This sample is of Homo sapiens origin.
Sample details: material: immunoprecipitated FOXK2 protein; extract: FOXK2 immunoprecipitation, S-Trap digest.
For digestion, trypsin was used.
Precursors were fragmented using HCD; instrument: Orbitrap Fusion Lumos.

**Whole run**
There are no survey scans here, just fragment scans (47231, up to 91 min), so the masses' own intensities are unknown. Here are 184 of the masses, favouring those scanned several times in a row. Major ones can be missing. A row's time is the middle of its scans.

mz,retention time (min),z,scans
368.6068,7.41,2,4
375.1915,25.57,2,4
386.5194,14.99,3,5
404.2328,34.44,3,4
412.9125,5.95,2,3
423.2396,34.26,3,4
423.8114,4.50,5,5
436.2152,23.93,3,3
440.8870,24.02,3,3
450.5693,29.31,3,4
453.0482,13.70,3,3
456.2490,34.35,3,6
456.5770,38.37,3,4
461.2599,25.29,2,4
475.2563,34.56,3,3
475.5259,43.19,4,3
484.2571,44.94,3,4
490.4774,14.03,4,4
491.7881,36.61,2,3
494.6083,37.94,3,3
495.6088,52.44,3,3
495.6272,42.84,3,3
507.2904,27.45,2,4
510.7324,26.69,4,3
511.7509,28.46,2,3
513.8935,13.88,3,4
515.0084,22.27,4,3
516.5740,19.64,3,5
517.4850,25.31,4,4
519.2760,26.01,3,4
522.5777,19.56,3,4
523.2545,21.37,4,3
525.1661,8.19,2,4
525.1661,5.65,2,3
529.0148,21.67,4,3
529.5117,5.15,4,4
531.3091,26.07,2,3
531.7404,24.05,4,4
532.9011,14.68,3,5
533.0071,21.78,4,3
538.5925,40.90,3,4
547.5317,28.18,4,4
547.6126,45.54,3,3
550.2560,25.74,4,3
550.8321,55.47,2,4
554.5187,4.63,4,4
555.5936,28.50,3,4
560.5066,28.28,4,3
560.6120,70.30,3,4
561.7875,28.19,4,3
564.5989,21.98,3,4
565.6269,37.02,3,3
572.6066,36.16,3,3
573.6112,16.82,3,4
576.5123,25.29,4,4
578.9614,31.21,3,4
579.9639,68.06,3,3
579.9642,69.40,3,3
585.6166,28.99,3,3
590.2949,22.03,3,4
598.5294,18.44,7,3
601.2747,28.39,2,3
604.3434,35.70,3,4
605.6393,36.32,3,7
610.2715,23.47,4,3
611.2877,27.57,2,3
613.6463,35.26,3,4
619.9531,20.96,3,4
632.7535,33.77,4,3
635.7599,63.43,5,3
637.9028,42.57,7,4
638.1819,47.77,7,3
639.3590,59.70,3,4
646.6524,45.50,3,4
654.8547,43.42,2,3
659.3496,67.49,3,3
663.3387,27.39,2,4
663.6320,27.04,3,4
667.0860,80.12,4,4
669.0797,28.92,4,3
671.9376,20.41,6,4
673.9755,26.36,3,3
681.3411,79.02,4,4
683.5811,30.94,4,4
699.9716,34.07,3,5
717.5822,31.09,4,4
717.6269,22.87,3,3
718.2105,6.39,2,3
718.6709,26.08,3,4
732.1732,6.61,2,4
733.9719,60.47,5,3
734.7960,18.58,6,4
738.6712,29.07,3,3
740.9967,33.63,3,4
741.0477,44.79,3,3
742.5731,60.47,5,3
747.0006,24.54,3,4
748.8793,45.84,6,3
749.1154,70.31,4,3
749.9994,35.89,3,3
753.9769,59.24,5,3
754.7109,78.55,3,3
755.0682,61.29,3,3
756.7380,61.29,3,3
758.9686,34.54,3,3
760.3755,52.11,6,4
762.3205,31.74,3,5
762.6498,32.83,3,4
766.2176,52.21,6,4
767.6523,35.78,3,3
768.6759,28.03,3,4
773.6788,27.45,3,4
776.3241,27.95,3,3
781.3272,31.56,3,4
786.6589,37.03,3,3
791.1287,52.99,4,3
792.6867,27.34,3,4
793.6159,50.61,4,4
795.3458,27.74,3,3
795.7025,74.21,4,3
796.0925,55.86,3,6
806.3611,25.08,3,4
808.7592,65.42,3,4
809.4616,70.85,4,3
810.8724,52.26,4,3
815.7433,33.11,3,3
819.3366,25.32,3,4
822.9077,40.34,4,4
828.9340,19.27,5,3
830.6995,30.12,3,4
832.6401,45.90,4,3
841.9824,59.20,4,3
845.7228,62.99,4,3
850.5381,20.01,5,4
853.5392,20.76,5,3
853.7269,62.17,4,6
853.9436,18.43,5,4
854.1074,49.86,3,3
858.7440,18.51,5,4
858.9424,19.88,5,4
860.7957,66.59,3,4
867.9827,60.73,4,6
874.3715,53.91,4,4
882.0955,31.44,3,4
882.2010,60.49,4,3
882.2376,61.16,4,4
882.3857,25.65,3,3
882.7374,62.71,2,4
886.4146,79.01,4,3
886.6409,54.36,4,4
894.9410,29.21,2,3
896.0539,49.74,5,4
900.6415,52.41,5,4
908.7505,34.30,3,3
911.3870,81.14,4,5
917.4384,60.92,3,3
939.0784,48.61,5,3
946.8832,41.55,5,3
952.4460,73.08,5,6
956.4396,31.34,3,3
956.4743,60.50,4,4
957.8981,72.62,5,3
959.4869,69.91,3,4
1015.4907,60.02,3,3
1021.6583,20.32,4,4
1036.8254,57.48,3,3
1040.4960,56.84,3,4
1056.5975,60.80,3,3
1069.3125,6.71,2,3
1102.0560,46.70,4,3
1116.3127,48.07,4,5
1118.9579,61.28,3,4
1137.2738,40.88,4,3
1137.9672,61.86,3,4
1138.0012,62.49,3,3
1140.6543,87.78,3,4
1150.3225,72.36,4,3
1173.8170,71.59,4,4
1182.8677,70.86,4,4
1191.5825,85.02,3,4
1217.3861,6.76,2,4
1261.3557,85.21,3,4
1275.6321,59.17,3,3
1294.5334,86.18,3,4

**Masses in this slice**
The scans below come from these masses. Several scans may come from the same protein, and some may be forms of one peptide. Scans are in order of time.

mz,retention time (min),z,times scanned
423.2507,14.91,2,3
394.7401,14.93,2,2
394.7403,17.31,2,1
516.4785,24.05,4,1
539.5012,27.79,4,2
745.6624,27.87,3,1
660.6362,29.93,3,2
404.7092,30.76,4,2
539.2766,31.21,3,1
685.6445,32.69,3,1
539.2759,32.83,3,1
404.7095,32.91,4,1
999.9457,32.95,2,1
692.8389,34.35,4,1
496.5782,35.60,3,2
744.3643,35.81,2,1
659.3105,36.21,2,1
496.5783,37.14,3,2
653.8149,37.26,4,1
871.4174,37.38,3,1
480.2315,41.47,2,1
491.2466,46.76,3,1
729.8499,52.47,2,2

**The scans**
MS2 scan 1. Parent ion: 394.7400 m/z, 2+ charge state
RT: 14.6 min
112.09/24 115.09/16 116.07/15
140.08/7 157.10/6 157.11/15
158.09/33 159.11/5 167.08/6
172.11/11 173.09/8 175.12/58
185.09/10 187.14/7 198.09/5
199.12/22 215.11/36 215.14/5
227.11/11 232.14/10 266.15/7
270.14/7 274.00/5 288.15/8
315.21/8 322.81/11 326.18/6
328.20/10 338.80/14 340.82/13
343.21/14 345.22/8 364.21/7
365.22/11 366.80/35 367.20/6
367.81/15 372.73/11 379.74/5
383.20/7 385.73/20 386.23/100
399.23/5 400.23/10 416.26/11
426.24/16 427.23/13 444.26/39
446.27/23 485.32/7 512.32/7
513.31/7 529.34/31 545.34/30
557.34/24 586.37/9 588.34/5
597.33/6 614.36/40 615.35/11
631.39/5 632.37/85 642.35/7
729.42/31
Best match: RSVTIGR, firm
Peak identities:
mz,ion
386.23,precursor-17(2+)
632.37,y6
175.12,y1
614.36,b6
444.26,b4
215.11,y2-17
158.09,y1-17
529.34,a5
545.34,y5
557.34,b5
112.09,Imm-R-17
446.27,y4
385.73,precursor-18(2+)
426.24,b4-18
157.11,y1-18
343.21,b3
427.23,b4-17
416.26,a4
227.11,b2-17
615.35,y6-17
328.20,y3-17
232.14,y2
586.37,a6
315.21,a3
345.22,y3
288.15,internal-SVT
187.14,internal-TI-28
270.14,internal-SVT-18
597.33,b6-17
326.18,b3-17
215.14,internal-TI

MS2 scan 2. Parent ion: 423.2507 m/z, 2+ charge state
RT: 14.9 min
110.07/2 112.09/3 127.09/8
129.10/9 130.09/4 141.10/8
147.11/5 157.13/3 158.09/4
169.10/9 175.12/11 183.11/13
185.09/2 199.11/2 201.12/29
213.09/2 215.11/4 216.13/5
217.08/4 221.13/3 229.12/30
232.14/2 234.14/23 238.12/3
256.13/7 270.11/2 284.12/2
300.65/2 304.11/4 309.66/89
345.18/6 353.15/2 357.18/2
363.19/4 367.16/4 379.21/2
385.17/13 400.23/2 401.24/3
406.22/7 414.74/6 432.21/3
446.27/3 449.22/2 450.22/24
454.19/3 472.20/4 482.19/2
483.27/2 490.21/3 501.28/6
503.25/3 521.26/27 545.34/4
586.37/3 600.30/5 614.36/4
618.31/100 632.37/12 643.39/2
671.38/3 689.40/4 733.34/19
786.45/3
Best match: (cam)-RSVTIGR, speculative
Peak identities:
mz,ion
632.37,y6
175.12,y1
501.28,b4
414.74,precursor-17(2+)
215.11,y2-17
158.09,y1-17
545.34,y5
614.36,b5
446.27,y4
586.37,a5
112.09,Imm-R-17
671.38,b6
400.23,b3
643.39,a6
483.27,b4-18
232.14,y2

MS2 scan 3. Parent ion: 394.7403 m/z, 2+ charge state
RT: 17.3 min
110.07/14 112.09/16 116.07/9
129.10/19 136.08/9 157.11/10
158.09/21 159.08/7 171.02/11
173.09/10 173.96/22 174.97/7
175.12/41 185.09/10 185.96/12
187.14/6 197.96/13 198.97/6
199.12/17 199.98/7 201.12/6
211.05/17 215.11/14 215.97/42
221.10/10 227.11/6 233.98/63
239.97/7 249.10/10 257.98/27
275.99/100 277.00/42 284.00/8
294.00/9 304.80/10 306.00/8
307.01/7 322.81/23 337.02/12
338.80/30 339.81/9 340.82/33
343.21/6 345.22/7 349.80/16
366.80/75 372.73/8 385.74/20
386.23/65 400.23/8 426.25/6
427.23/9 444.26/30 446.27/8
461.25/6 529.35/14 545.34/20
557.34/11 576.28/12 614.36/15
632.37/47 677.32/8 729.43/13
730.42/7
Same precursor as scan 1, but 3 min later. Shared peaks include scan 1's b4, b5, b6, y1, y3, y4, y5 and y6.
Best match: RSVTIGR, firm
Peak identities:
mz,ion
386.23,precursor-17(2+)
632.37,y6
175.12,y1
444.26,b4
158.09,y1-17
545.34,y5
385.74,precursor-18(2+)
112.09,Imm-R-17
614.36,b6
529.35,a5
215.11,y2-17
557.34,b5
157.11,y1-18
427.23,b4-17
446.27,y4
345.22,y3
227.11,b2-17
426.25,b4-18
343.21,b3

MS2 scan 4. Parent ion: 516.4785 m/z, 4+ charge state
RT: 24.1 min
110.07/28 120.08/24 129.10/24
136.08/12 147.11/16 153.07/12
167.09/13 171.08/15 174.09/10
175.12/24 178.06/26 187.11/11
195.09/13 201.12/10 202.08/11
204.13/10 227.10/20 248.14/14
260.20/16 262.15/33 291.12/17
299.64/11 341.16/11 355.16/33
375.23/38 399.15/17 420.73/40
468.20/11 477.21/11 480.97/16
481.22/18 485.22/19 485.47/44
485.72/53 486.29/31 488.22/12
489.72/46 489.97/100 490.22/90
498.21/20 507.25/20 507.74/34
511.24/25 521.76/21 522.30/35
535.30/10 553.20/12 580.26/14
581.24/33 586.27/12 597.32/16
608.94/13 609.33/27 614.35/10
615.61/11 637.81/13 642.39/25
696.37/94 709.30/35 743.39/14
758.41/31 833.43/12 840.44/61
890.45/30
Best match: NSSQGS(ph)VDVSMGHSSFISR as its M+1 isotope, tentative; alternatively NSS(ph)QGSVDVSMGHSSFISR as its M+1 isotope, speculative; alternatively NSSQGSVDVS(ph)MGHSSFISR as its M+1 isotope, speculative
The doubt is over which residue is modified.
Peak identities for the first candidate:
mz,ion
696.37,y6
375.23,y3
522.30,y4
262.15,y2
890.45,y8
110.07,Imm-H
609.33,y5
511.24,y9(2+)
175.12,y1
120.08,Imm-F
833.43,y7
202.08,b2
174.09,a2

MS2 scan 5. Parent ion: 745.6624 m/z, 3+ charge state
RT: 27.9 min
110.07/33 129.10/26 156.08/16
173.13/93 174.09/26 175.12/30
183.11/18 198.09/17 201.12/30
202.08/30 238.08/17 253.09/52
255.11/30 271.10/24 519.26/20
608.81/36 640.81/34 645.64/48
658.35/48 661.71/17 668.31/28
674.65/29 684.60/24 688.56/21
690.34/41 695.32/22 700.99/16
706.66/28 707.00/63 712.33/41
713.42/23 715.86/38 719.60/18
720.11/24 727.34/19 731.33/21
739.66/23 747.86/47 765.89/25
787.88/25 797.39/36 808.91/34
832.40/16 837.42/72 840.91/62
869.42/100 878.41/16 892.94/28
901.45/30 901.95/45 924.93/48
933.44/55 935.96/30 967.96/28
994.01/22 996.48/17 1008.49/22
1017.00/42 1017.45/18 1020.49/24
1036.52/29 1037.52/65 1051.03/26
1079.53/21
Best match: NSS(ph)QGSVDVSM(ox)GHSSFISRR as its M+1 isotope, good
Peak identities:
mz,ion
869.42,y16(2+)
837.42,y16-64(2+)
840.91,y15(2+)
933.44,y17(2+)
924.93,y17-17(2+)
658.35,y12-64(2+)
747.86,y13(2+)
901.95,y17-64(2+) 13C
690.34,y12(2+)
715.86,y13-64(2+)
797.39,y14(2+)
608.81,y11-64(2+)
640.81,y11(2+)
808.91,y15-64(2+)
110.07,Imm-H
901.45,y17-64(2+)
175.12,y1
202.08,b2
967.96,y18-98(2+)
174.09,a2
271.10,b3-98
832.40,y15-17(2+)

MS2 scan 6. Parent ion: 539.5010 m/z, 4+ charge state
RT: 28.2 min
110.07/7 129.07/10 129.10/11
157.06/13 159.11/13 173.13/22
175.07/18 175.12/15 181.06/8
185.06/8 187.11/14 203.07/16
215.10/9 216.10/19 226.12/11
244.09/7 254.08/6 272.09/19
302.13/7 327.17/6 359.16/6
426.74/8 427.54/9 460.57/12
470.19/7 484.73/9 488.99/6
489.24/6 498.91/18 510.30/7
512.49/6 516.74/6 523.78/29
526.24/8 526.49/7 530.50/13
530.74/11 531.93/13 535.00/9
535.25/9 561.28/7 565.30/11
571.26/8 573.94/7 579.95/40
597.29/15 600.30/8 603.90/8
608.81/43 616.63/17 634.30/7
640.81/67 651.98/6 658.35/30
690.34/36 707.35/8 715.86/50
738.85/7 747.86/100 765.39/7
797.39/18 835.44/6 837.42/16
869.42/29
Best match: N(deam)SSQGSVDVSM(ox)GHSSFISRR, firm
Peak identities:
mz,ion
747.86,y13(2+)
640.81,y11(2+)
715.86,y13-64(2+)
608.81,y11-64(2+)
579.95,y16(3+)
690.34,y12(2+)
658.35,y12-64(2+)
523.78,y9(2+)
869.42,y16(2+)
272.09,b3-18
216.10,internal-SQ
797.39,y14(2+)
498.91,y13(3+)
175.07,a2
203.07,b2
837.42,y16-64(2+)
175.12,y1
597.29,y10(2+)
187.11,internal-SV
159.11,internal-SV-28
531.93,y14(3+)
460.57,y12(3+)
565.30,y10-64(2+)
427.54,y11(3+)
215.10,internal-VD
535.25,precursor-17(4+)
535.00,precursor-18(4+)
185.06,b2-18
426.74,y7(2+)
302.13,internal-SVD
765.39,y14-64(2+)
110.07,Imm-H
738.85,y13-18(2+)
489.24,y18(4+) 13C
359.16,internal-GSVD
488.99,y18(4+)
835.44,y7-17

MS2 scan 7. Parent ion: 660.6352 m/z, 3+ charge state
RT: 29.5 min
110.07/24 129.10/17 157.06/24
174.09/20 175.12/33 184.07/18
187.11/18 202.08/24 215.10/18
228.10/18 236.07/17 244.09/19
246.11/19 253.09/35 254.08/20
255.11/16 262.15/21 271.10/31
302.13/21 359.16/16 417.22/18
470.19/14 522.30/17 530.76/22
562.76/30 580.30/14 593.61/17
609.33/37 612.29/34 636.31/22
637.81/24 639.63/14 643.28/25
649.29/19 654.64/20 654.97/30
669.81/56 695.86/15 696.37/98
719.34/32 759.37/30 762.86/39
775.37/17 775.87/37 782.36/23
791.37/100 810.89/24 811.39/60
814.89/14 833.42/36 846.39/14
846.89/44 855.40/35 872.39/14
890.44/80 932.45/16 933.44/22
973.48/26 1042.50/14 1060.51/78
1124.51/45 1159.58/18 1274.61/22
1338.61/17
Best match: NSS(-h2o)QGSVDVSM(ox)GHSSFISR, fair; alternatively NS(-h2o)SQGSVDVSM(ox)GHSSFISR, speculative
The doubt is over which residue is modified.
Peak identities for the first candidate:
mz,ion
791.37,y15(2+)
696.37,y6
890.44,y8
1060.51,y10-64
669.81,y12(2+)
1124.51,y10
846.89,y16-17(2+)
762.86,y14(2+)
609.33,y5
833.42,y7
253.09,b3-18
855.40,y16(2+)
612.29,y11(2+)
175.12,y1
719.34,y13(2+)
271.10,b3
759.37,y15-64(2+)
562.76,y10(2+)
973.48,y9-64
637.81,y12-64(2+)
202.08,b2
110.07,Imm-H
157.06,internal-SS(-h2o)
782.36,y15-18(2+)
530.76,y10-64(2+)
1274.61,y12-64
302.13,internal-SVD
262.15,y2
254.08,b3-17
174.09,a2
215.10,internal-VD
184.07,b2-18
187.11,internal-SV
1159.58,y11-64
417.22,y7(2+)
1338.61,y12
593.61,y17(3+)
522.30,y4
359.16,internal-GSVD
255.11,internal-S(-h2o)QG
846.39,y16-18(2+)
580.30,y11-64(2+)

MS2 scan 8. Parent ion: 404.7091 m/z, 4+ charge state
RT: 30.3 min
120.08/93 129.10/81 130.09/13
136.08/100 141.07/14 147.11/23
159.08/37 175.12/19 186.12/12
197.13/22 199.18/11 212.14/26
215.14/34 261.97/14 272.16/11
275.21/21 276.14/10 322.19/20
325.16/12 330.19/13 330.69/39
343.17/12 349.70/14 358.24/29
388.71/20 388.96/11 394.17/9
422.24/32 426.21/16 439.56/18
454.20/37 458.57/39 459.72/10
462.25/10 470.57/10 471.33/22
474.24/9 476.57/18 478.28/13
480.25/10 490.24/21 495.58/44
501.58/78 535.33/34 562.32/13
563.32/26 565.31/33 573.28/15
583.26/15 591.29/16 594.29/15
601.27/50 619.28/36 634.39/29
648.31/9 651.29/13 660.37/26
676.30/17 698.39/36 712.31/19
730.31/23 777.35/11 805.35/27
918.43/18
Best match: no peptide assigned

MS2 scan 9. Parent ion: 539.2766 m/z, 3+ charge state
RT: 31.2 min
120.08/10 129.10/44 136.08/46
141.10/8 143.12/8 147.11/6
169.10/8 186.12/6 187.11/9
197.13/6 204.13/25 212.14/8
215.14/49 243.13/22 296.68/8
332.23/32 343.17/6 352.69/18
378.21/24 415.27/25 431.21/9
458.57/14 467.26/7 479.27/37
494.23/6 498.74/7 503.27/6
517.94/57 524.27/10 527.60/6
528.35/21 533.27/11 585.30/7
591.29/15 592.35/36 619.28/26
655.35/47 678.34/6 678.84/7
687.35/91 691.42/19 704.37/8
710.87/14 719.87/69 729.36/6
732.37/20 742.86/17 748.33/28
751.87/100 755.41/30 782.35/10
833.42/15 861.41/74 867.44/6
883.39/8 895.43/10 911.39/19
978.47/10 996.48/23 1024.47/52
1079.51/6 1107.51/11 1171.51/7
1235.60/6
Best match: LEGREFEYLM(ox)KK(cam), tentative; alternatively LEGREFEYLM(ox)K(cam)K, speculative
The doubt is over which residue is modified.
Peak identities for the first candidate:
mz,ion
751.87,y11(2+)
687.35,y10(2+)
861.41,b7
719.87,y11-64(2+)
517.94,precursor-64(3+)
1024.47,b8
215.14,a2
655.35,y10-64(2+)
136.08,Imm-Y
479.27,y3
592.35,y4
332.23,y2
755.41,y5
415.27,y3-64
204.13,y1
378.21,y5(2+)
996.48,a8
243.13,b2
528.35,y4-64
732.37,b6
691.42,y5-64
742.86,y11-18(2+)
833.42,a7
458.57,y10(3+)
533.27,precursor-18(3+)
120.08,Imm-F
187.11,y1-17
431.21,b7(2+)
296.68,y4(2+)
704.37,a6
678.84,y10-17(2+)
585.30,b5
678.34,y10-18(2+)
343.17,internal-EGR
186.12,y1-18

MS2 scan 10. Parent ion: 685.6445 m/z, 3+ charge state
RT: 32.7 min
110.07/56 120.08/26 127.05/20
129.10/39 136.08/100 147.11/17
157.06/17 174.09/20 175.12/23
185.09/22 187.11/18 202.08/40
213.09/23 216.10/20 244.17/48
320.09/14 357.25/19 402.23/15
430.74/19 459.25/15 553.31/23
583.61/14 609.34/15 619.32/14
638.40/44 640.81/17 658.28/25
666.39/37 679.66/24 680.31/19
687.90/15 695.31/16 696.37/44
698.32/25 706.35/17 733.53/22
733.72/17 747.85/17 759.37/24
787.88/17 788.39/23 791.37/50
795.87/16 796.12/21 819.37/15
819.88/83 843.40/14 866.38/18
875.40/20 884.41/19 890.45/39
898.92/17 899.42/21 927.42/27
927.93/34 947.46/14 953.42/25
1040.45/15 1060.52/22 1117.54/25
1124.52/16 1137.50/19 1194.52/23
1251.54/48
Best match: NSSQGSVDVSM(ox)GH(cam)SSFISR, tentative; alternatively NSSQGSVD(cam)VSM(ox)GHSSFISR, speculative
The doubt is over which residue is modified.
Peak identities for the first candidate:
mz,ion
819.88,y15(2+)
110.07,Imm-H
791.37,y14(2+)
696.37,y6
202.08,b2
890.45,y7
927.93,y17(2+) 13C
927.42,y17(2+)
120.08,Imm-F
1117.54,y10-64
698.32,y12(2+)
759.37,y14-64(2+)
788.39,y15-64(2+) 13C
175.12,y1
174.09,a2
875.40,y16-17(2+)
640.81,y11(2+)
747.85,y13(2+)
787.88,y15-64(2+)
609.34,y5
947.46,y8

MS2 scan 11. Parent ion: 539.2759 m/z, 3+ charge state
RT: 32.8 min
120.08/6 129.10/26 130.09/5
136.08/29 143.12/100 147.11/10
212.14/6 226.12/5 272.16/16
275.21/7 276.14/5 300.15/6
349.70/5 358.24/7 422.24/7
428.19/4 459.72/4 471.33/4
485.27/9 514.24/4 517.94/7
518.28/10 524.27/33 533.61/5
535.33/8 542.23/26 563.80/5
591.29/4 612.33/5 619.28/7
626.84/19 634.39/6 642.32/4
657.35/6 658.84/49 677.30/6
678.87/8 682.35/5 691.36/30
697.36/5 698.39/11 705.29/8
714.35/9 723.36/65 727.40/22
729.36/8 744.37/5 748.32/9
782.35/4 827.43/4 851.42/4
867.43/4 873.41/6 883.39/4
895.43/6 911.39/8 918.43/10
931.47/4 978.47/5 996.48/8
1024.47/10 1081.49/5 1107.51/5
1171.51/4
Best match: (cam)-LEGREFEYLM(ox)KK, fair
Peak identities:
mz,ion
143.12,a1
723.36,y11(2+)
658.84,y10(2+)
691.36,y11-64(2+)
136.08,Imm-Y
129.10,y1-18
626.84,y10-64(2+)
272.16,a2
698.39,y5
147.11,y1
918.43,b7
518.28,precursor-64(3+) 13C
714.35,y11-18(2+)
535.33,y4
275.21,y2
422.24,y3
358.24,y3-64
517.94,precursor-64(3+)
634.39,y5-64
120.08,Imm-F
300.15,b2
349.70,y5(2+)
130.09,y1-17
276.14,internal-M(ox)K
1081.49,b8
827.43,y6
471.33,y4-64
459.72,b7(2+)
642.32,b5

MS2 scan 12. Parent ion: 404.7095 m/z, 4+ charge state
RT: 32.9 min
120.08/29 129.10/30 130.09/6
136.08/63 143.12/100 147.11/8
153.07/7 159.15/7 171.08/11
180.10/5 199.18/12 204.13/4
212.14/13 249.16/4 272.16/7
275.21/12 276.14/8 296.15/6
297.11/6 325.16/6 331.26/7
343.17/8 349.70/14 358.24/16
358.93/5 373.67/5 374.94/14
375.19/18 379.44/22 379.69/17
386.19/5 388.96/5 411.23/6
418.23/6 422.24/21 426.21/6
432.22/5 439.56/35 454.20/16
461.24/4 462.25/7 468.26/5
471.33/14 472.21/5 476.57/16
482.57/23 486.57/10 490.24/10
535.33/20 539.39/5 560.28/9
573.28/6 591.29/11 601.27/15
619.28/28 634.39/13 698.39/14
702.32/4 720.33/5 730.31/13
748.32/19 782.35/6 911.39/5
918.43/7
Best match: (cam)-LEGREFEYLM(ox)KK, speculative; alternatively LEGREFE(cam)YLM(ox)KK, speculative; alternatively LEGRE(cam)FEYLM(ox)KK, speculative; alternatively LE(cam)GREFEYLM(ox)KK, speculative
The doubt is over which residue is modified.
Peak identities for the first candidate:
mz,ion
143.12,a1
136.08,Imm-Y
439.56,y10(3+)
129.10,y1-18
120.08,Imm-F
482.57,y11(3+)
422.24,y3
535.33,y4
358.24,y3-64
698.39,y5
471.33,y4-64
349.70,y5(2+)
634.39,y5-64
275.21,y2
490.24,internal-GREF
343.17,internal-EGR
147.11,y1
276.14,internal-M(ox)K
918.43,b7
272.16,a2
325.16,internal-EGR-18
130.09,y1-17
386.19,b6-18(2+)
472.21,internal-EGRE

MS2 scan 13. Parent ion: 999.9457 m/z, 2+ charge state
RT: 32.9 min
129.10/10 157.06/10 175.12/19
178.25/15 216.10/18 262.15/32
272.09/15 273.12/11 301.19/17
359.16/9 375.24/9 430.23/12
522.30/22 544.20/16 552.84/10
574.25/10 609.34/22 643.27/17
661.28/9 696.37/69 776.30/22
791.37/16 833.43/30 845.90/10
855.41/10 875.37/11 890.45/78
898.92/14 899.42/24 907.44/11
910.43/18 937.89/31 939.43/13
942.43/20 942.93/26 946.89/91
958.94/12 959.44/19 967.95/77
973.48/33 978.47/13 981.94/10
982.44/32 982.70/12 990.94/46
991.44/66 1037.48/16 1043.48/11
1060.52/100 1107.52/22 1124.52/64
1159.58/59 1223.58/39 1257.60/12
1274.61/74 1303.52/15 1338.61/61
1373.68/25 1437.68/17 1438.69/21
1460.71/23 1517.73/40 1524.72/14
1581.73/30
Best match: N(deam)SSQGSVDVSM(ox)GHSSFISR, firm
Peak identities:
mz,ion
1060.52,y10-64
890.45,y8
967.95,precursor-64(2+)
1274.61,y12-64
696.37,y6
991.44,precursor-17(2+)
1124.52,y10
1338.61,y12
1159.58,y11-64
990.94,precursor-18(2+)
1517.73,y15-64
1223.58,y11
973.48,y9-64
262.15,y2
1581.73,y15
833.43,y7
942.93,y18(2+) 13C
1373.68,y13-64
899.42,y17(2+) 13C
1460.71,y14-64
776.30,b8
609.34,y5
522.30,y4
1438.69,y13 13C
942.43,y18(2+)
175.12,y1
216.10,internal-SQ
910.43,y18-64(2+)
643.27,b7-18
1437.68,y13
544.20,b6-18
791.37,y15(2+)
1037.48,y9
1303.52,b13
272.09,b3-18
898.92,y17(2+)
1524.72,y14
875.37,b9
273.12,internal-SQG
855.41,y16(2+)
661.28,b7
375.24,y3
359.16,internal-GSVD

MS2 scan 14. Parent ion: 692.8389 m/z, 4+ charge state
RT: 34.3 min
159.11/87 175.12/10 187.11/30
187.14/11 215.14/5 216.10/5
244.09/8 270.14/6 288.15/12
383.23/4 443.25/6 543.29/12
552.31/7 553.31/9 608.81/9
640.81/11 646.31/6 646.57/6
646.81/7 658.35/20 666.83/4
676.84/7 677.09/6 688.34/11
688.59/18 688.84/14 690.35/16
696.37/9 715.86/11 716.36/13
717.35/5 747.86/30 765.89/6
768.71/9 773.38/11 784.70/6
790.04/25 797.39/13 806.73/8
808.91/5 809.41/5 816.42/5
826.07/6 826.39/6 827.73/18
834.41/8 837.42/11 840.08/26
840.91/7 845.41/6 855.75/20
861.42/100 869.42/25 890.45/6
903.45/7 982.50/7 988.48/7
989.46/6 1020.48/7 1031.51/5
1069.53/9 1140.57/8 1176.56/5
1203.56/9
Relative to scan 6, this peptide measures about 613.35 Da heavier. The peaks in common include that scan's y1, y11(2+), y12(2+), y13(2+), y14(2+) and y16(2+). Moved by the same mass: scan 6's b2 to 816.42 (b8 here).
Best match: SVTIGRN(deam)SSQGSVDVSM(ox)GHSSFISRR, good
Peak identities:
mz,ion
861.42,y24(3+)
159.11,a2
747.86,y13(2+)
187.11,b2
790.04,y22(3+)
869.42,y16(2+)
658.35,y12-64(2+)
688.59,precursor-17(4+)
827.73,y23(3+)
690.35,y12(2+)
688.84,precursor-17(4+) 13C
797.39,y14(2+)
716.36,y13-64(2+) 13C
288.15,b3
688.34,precursor-18(4+)
187.14,internal-TI-28
837.42,y16-64(2+)
640.81,y11(2+)
715.86,y13-64(2+)
175.12,y1
608.81,y11-64(2+)
840.91,y15(2+)
676.84,precursor-64(4+)
1020.48,y19(2+)
646.81,y24(4+) 13C2
903.45,b9
988.48,y19-64(2+)
646.31,y24(4+)
677.09,precursor-64(4+) 13C
646.57,y24(4+) 13C
270.14,b3-18
1031.51,b10
809.41,y15-64(2+) 13C
216.10,internal-SQ
816.42,b8
808.91,y15-64(2+)
215.14,internal-TI
1176.56,y10-17

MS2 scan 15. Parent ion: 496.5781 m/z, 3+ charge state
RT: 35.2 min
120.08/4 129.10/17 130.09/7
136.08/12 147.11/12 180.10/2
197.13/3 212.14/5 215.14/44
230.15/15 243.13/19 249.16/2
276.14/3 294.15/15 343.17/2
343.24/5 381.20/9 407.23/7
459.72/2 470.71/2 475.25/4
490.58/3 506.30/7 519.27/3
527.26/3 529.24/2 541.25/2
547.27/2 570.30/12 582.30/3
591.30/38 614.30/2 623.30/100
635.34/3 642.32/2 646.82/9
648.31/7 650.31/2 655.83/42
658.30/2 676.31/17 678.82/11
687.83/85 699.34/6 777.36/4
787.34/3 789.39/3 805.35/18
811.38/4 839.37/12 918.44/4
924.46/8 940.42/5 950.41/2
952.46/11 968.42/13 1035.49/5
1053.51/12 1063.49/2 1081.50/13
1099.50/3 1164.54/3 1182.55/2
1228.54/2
Best match: LEGRE(cam)FEYLM(ox)K, fair
Peak identities:
mz,ion
623.30,y9(2+)
687.83,y10(2+)
215.14,a2
655.83,y10-64(2+)
591.30,y9-64(2+)
243.13,b2
129.10,y1-18
230.15,y2-64
294.15,y2
1081.50,b8
570.30,y4
1053.51,a8
136.08,Imm-Y
147.11,y1
678.82,y10-18(2+)
506.30,y4-64
130.09,y1-17
407.23,y3
699.34,y5
343.24,y3-64
918.44,b7
475.25,precursor-64(3+)
120.08,Imm-F
635.34,y5-64
276.14,y2-18
490.58,precursor-18(3+)
789.39,b6
614.30,y9-18(2+)
459.72,b7(2+)
547.27,internal-GRE(cam)F
343.17,internal-RE(cam)
1063.49,b8-18
541.25,b8(2+)
642.32,b5
529.24,internal-EGRE(cam)

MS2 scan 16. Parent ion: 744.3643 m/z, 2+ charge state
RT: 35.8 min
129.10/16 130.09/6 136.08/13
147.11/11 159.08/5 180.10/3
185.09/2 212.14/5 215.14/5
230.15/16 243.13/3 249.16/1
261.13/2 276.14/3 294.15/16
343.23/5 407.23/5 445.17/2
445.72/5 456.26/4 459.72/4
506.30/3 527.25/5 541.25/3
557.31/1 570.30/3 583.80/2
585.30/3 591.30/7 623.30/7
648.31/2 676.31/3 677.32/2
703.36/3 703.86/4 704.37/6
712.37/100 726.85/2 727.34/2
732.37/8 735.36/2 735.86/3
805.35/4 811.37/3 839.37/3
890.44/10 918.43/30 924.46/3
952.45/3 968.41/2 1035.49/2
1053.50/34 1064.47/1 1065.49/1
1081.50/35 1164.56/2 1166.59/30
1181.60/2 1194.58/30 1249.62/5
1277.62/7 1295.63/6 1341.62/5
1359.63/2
Best match: LEGREFE(cam)YLM(ox)K, good
Peak identities:
mz,ion
712.37,precursor-64(2+)
1081.50,b8
1053.50,a8
918.43,b7
1166.59,a9
1194.58,b9
230.15,y2-64
129.10,y1-18
294.15,y2
136.08,Imm-Y
147.11,y1
890.44,a7
732.37,b6
1277.62,b10-64
623.30,y9(2+)
591.30,y9-64(2+)
130.09,y1-17
704.37,a6
1341.62,b10
215.14,a2
407.23,y3
343.23,y3-64
459.72,b7(2+)
456.26,b4
541.25,b8(2+)
506.30,y4-64
243.13,b2
570.30,y4
276.14,y2-18
585.30,b5
735.86,precursor-17(2+)
1181.60,y9-64
735.36,precursor-18(2+)
557.31,a5
1064.47,b8-17

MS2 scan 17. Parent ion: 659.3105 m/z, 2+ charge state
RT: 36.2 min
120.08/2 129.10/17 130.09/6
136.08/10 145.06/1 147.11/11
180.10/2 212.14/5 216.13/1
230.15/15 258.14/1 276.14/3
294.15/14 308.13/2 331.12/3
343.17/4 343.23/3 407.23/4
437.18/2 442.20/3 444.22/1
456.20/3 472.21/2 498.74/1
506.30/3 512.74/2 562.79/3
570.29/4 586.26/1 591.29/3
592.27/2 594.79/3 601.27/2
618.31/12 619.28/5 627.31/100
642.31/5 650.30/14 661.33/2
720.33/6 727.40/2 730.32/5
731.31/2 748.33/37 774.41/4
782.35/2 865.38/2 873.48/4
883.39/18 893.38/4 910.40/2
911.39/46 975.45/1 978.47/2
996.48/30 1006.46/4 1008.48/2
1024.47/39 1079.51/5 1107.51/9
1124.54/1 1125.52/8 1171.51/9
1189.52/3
Compared with scan 16, the neutral mass is about 170.11 Da lighter. Shared peaks include scan 16's y1, y2, y3 and y4. Shifted by that mass, divided by the ion's charge: scan 16's b7 to 748.33 (b6 here), b8 to 911.39 (b7 here), b8(2+) to 456.20 (b7(2+) here), b9 to 1024.47 (b8 here), b10 to 1171.51 (b9 here).
Best match: EGREFEYLM(ox)K, firm
Peak identities:
mz,ion
627.31,precursor-64(2+)
911.39,b7
1024.47,b8
748.33,b6
996.48,a8
883.39,a7
129.10,y1-18
230.15,y2-64
294.15,y2
650.30,precursor-18(2+)
147.11,y1
136.08,Imm-Y
1107.51,b9-64
1171.51,b9
720.33,a6
130.09,y1-17
730.32,b6-18
619.28,b5
407.23,y3
1006.46,b8-18
893.38,b7-18
570.29,y4
343.17,b3
343.23,y3-64
562.79,y9-64(2+)
506.30,y4-64
456.20,b7(2+)
594.79,y9(2+)
591.29,a5
276.14,y2-18
472.21,b4
512.74,b8(2+)
120.08,Imm-F
601.27,b5-18
975.45,y7
586.26,b9(2+)

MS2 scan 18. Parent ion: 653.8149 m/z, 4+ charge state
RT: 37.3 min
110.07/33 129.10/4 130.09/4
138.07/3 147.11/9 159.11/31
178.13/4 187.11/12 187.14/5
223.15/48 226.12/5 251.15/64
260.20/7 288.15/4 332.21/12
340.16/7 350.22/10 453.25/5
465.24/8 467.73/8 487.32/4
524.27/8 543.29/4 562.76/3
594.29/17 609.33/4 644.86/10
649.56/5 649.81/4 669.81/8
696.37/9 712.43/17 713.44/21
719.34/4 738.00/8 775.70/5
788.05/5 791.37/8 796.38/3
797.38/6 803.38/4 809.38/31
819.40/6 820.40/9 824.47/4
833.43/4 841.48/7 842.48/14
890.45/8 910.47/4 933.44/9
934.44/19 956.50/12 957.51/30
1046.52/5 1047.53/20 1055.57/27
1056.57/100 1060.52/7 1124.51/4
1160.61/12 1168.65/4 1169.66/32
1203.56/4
Against scan 14, this peptide measures about 156.10 Da lighter. The peaks in common include scan 14's b2 and b3. Shifted by that mass, divided by the ion's charge: scan 14's y11(2+) to 562.76 (y10(2+) here), y13(2+) to 669.81 (y12(2+) here), y14(2+) to 719.34 (y13(2+) here), y16(2+) to 791.37 (y15(2+) here), y22(3+) to 738.00 (y21(3+) here).
Best match: SVTIGRN(deam)SSQGSVDVSM(ox)GHSSFISR, fair; alternatively SVTIGRNSSQ(deam)GSVDVSM(ox)GHSSFISR, speculative
The doubt is over which residue is modified.
Peak identities for the first candidate:
mz,ion
110.07,Imm-H
809.38,y23(3+)
159.11,a2
187.11,b2
696.37,y6
669.81,y12(2+)
791.37,y15(2+)
890.45,y8
738.00,y21(3+)
1060.52,y10-64
775.70,y22(3+)
649.56,precursor-17(4+)
1124.51,y10
649.81,precursor-17(4+) 13C
609.33,y5
833.43,y7
719.34,y13(2+)
288.15,b3
562.76,y10(2+)

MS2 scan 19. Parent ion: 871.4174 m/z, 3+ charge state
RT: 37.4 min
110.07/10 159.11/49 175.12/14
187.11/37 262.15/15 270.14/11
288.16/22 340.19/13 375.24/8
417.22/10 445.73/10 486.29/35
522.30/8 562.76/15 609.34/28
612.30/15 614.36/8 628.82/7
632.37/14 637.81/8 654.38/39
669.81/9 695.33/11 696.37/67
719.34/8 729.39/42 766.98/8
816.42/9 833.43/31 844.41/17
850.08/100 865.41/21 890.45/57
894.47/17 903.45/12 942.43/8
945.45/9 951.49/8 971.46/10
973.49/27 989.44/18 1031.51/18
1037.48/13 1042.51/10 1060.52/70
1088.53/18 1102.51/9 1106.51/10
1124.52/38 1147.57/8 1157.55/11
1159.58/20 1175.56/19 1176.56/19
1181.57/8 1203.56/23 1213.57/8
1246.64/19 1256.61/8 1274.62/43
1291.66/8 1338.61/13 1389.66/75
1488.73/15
Relative to scan 14, the neutral mass is about 156.10 Da lighter. Recurring here: scan 14's b2, b3, b8, b9, b10 and y1. Shifted by that mass, divided by the ion's charge: that scan's y11(2+) to 562.76 (y10(2+) here), y12(2+) to 612.30 (y11(2+) here), y13(2+) to 669.81 (y12(2+) here), y14(2+) to 719.34 (y13(2+) here), y19(2+) to 942.43 (y18(2+) here).
Best match: SVTIGRN(deam)SSQGSVDVSM(ox)GHSSFISR, firm
Peak identities:
mz,ion
850.08,precursor-64(3+)
1389.66,b14
1060.52,y10-64
696.37,y6
890.45,y8
159.11,a2
1274.62,y12-64
729.39,b7
1124.52,y10
187.11,b2
833.43,y7
609.34,y5
973.49,y9-64
288.16,b3
865.41,precursor-18(3+)
1159.58,y11-64
1176.56,b12 13C
1175.56,b12
1088.53,b11
1031.51,b10
1488.73,b15
262.15,y2
612.30,y11(2+)
562.76,y10(2+)
175.12,y1
1338.61,y12
1037.48,y9
903.45,b9
1157.55,b12-18
695.33,b14(2+)
270.14,b3-18
110.07,Imm-H
417.22,y7(2+)
1106.51,y21(2+)
445.73,y8(2+)
816.42,b8
669.81,y12(2+)
719.34,y13(2+)
637.81,y12-64(2+)
522.30,y4
375.24,y3
1147.57,a12
1181.57,y23-64(2+)
614.36,b6
1256.61,b13-18
1213.57,y23(2+)
942.43,y18(2+)
628.82,b13-18(2+)

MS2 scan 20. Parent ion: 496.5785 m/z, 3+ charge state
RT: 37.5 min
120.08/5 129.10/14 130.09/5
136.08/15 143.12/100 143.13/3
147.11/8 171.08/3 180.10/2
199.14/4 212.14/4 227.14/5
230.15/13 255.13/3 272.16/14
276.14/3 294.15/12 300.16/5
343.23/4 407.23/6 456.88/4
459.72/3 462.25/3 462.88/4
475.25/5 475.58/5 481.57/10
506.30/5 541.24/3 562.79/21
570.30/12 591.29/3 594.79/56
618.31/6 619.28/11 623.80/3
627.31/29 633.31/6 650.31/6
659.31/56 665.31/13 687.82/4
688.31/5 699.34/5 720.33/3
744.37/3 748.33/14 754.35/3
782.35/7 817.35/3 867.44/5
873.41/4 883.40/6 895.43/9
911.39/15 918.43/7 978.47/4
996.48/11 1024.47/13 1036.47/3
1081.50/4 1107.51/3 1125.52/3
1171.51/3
Best match: LE(cam)GREFEYLM(ox)K, tentative; alternatively (cam)-LEGREFEYLM(ox)K, speculative
The doubt is over which residue is modified.
Peak identities for the first candidate:
mz,ion
594.79,y9(2+)
562.79,y9-64(2+)
136.08,Imm-Y
272.16,a2
129.10,y1-18
230.15,y2-64
294.15,y2
570.30,y4
147.11,y1
918.43,b7
407.23,y3
130.09,y1-17
120.08,Imm-F
300.16,b2
475.58,precursor-64(3+) 13C
506.30,y4-64
475.25,precursor-64(3+)
699.34,y5
1081.50,b8
687.82,y10(2+)
343.23,y3-64
459.72,b7(2+)
276.14,y2-18
744.37,precursor(2+)

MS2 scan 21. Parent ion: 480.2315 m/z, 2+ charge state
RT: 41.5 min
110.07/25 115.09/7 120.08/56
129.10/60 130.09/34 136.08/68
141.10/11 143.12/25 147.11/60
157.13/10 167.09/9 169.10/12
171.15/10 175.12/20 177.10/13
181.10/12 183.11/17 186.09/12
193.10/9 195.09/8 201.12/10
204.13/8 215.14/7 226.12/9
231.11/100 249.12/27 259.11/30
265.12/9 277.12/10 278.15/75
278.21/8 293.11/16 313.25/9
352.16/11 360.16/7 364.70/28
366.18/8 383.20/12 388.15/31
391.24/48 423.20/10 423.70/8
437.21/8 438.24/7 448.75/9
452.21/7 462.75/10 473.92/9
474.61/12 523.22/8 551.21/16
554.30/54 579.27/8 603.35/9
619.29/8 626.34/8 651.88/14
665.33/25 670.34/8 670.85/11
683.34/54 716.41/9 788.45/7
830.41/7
Best match: EFEYLMK, firm
Peak identities:
mz,ion
278.15,y2
136.08,Imm-Y
129.10,y1-18
147.11,y1
120.08,Imm-F
554.30,y4
683.34,y5
391.24,y3
130.09,y1-17
388.15,b3-18
259.11,b2-18
249.12,a2
665.33,y5-18
551.21,b4-18
293.11,internal-EY
277.12,b2
265.12,internal-EY-28
830.41,y6

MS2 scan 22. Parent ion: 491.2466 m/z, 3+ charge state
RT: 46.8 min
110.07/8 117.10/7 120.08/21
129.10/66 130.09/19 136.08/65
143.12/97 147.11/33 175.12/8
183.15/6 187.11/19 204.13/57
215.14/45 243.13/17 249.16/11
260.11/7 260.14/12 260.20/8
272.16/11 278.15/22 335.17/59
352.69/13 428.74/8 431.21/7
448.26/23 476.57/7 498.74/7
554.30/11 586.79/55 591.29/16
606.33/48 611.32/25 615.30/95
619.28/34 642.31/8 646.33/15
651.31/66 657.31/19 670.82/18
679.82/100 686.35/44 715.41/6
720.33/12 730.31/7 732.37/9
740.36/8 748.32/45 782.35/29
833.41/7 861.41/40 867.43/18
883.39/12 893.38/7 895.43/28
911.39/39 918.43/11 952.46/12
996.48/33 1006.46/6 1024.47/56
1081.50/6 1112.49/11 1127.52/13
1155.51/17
Against scan 16, this peptide measures about 16.00 Da lighter. Recurring here: scan 16's b2, b6 and y1. Moved by the same mass, divided by the ion's charge: scan 16's y9(2+) to 615.30.
Best match: LEGREFEYLM(cam)K, fair
Peak identities:
mz,ion
679.82,y10(2+)
615.30,y9(2+)
129.10,y1-18
136.08,Imm-Y
335.17,y2
1024.47,b8
586.79,y8(2+)
215.14,a2
861.41,b7
996.48,a8
147.11,y1
611.32,y4
448.26,y3
120.08,Imm-F
130.09,y1-17
670.82,y10-18(2+)
243.13,b2
272.16,a3
732.37,b6
740.36,y5
833.41,a7
431.21,b7(2+)
1006.46,b8-18

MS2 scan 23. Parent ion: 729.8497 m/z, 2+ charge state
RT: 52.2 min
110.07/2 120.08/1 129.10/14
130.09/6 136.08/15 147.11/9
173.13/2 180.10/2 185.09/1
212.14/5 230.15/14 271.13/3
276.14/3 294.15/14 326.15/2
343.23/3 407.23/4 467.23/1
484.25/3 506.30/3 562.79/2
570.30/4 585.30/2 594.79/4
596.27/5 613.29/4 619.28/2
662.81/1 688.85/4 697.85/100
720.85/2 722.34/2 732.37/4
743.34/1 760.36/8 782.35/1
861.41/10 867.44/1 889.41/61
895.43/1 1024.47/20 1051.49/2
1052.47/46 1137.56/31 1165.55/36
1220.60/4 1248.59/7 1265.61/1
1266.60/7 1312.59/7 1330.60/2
Relative to scan 16, this peptide measures about 29.03 Da lighter. Shared peaks include that scan's y1, y2, y3 and y4. Shifted by that mass: scan 16's b7 to 889.41, b8 to 1052.47, b9 to 1165.55, b10 to 1312.59.
Best match: (fo)-LEGREFEYLM(ox)K, good
Peak identities:
mz,ion
697.85,precursor-64(2+)
889.41,b7
1052.47,b8
1165.55,b9
1137.56,a9
1024.47,a8
136.08,Imm-Y
230.15,y2-64
129.10,y1-18
294.15,y2
861.41,a7
147.11,y1
760.36,b6
1248.59,b10-64
1312.59,b10
130.09,y1-17
596.27,b5-17
613.29,b5
570.30,y4
594.79,y9(2+)
732.37,a6
407.23,y3
506.30,y4-64
343.23,y3-64
484.25,b4
276.14,y2-18
271.13,b2
720.85,precursor-18(2+)
562.79,y9-64(2+)
585.30,a5
743.34,b6-17
120.08,Imm-F
467.23,b4-17

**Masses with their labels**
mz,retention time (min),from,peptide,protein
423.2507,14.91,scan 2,(cam)-RSVTIGR (only a guess),"FOXK2, if the peptide is right"
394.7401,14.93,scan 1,RSVTIGR,FOXK2
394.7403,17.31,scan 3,RSVTIGR,FOXK2
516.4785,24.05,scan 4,NSSQGS(ph)VDVSMGHSSFISR as its M+1 isotope (site uncertain),FOXK2
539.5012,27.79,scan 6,N(deam)SSQGSVDVSM(ox)GHSSFISRR,FOXK2
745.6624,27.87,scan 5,NSS(ph)QGSVDVSM(ox)GHSSFISRR as its M+1 isotope,FOXK2
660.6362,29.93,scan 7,NSS(-h2o)QGSVDVSM(ox)GHSSFISR (site uncertain),FOXK2
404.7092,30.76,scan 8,unknown,-
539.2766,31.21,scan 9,LEGREFEYLM(ox)KK(cam) (uncertain),"FOXK2, if the peptide is right"
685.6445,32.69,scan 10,NSSQGSVDVSM(ox)GH(cam)SSFISR (uncertain),"FOXK2, if the peptide is right"
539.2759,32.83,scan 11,(cam)-LEGREFEYLM(ox)KK (uncertain),"FOXK2, if the peptide is right"
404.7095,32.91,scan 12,(cam)-LEGREFEYLM(ox)KK (site uncertain),FOXK2
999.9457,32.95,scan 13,N(deam)SSQGSVDVSM(ox)GHSSFISR,FOXK2
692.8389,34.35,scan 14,SVTIGRN(deam)SSQGSVDVSM(ox)GHSSFISRR,FOXK2
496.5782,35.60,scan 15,LEGRE(cam)FEYLM(ox)K (uncertain),"FOXK2, if the peptide is right"
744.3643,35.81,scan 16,LEGREFE(cam)YLM(ox)K,FOXK2
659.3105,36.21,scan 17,EGREFEYLM(ox)K,FOXK2
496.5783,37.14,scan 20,LE(cam)GREFEYLM(ox)K (only a guess),"FOXK2, if the peptide is right"
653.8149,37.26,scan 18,SVTIGRN(deam)SSQGSVDVSM(ox)GHSSFISR (site uncertain),FOXK2
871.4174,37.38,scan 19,SVTIGRN(deam)SSQGSVDVSM(ox)GHSSFISR,FOXK2
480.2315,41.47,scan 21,EFEYLMK,FOXK2
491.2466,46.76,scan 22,LEGREFEYLM(cam)K (uncertain),"FOXK2, if the peptide is right"
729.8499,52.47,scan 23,(fo)-LEGREFEYLM(ox)K,FOXK2

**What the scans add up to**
- Scans 1, 3, 4, 5, 6, 7, 12, 13, 14, 16, 17, 18, 19, 21 and 23: 9 peptides of Forkhead box protein K2 (FOXK2, Q01167). These scans cover residues 40-78 of its 660 residues. Scans 2, 9, 10, 11, 15, 20 and 22 may belong here too.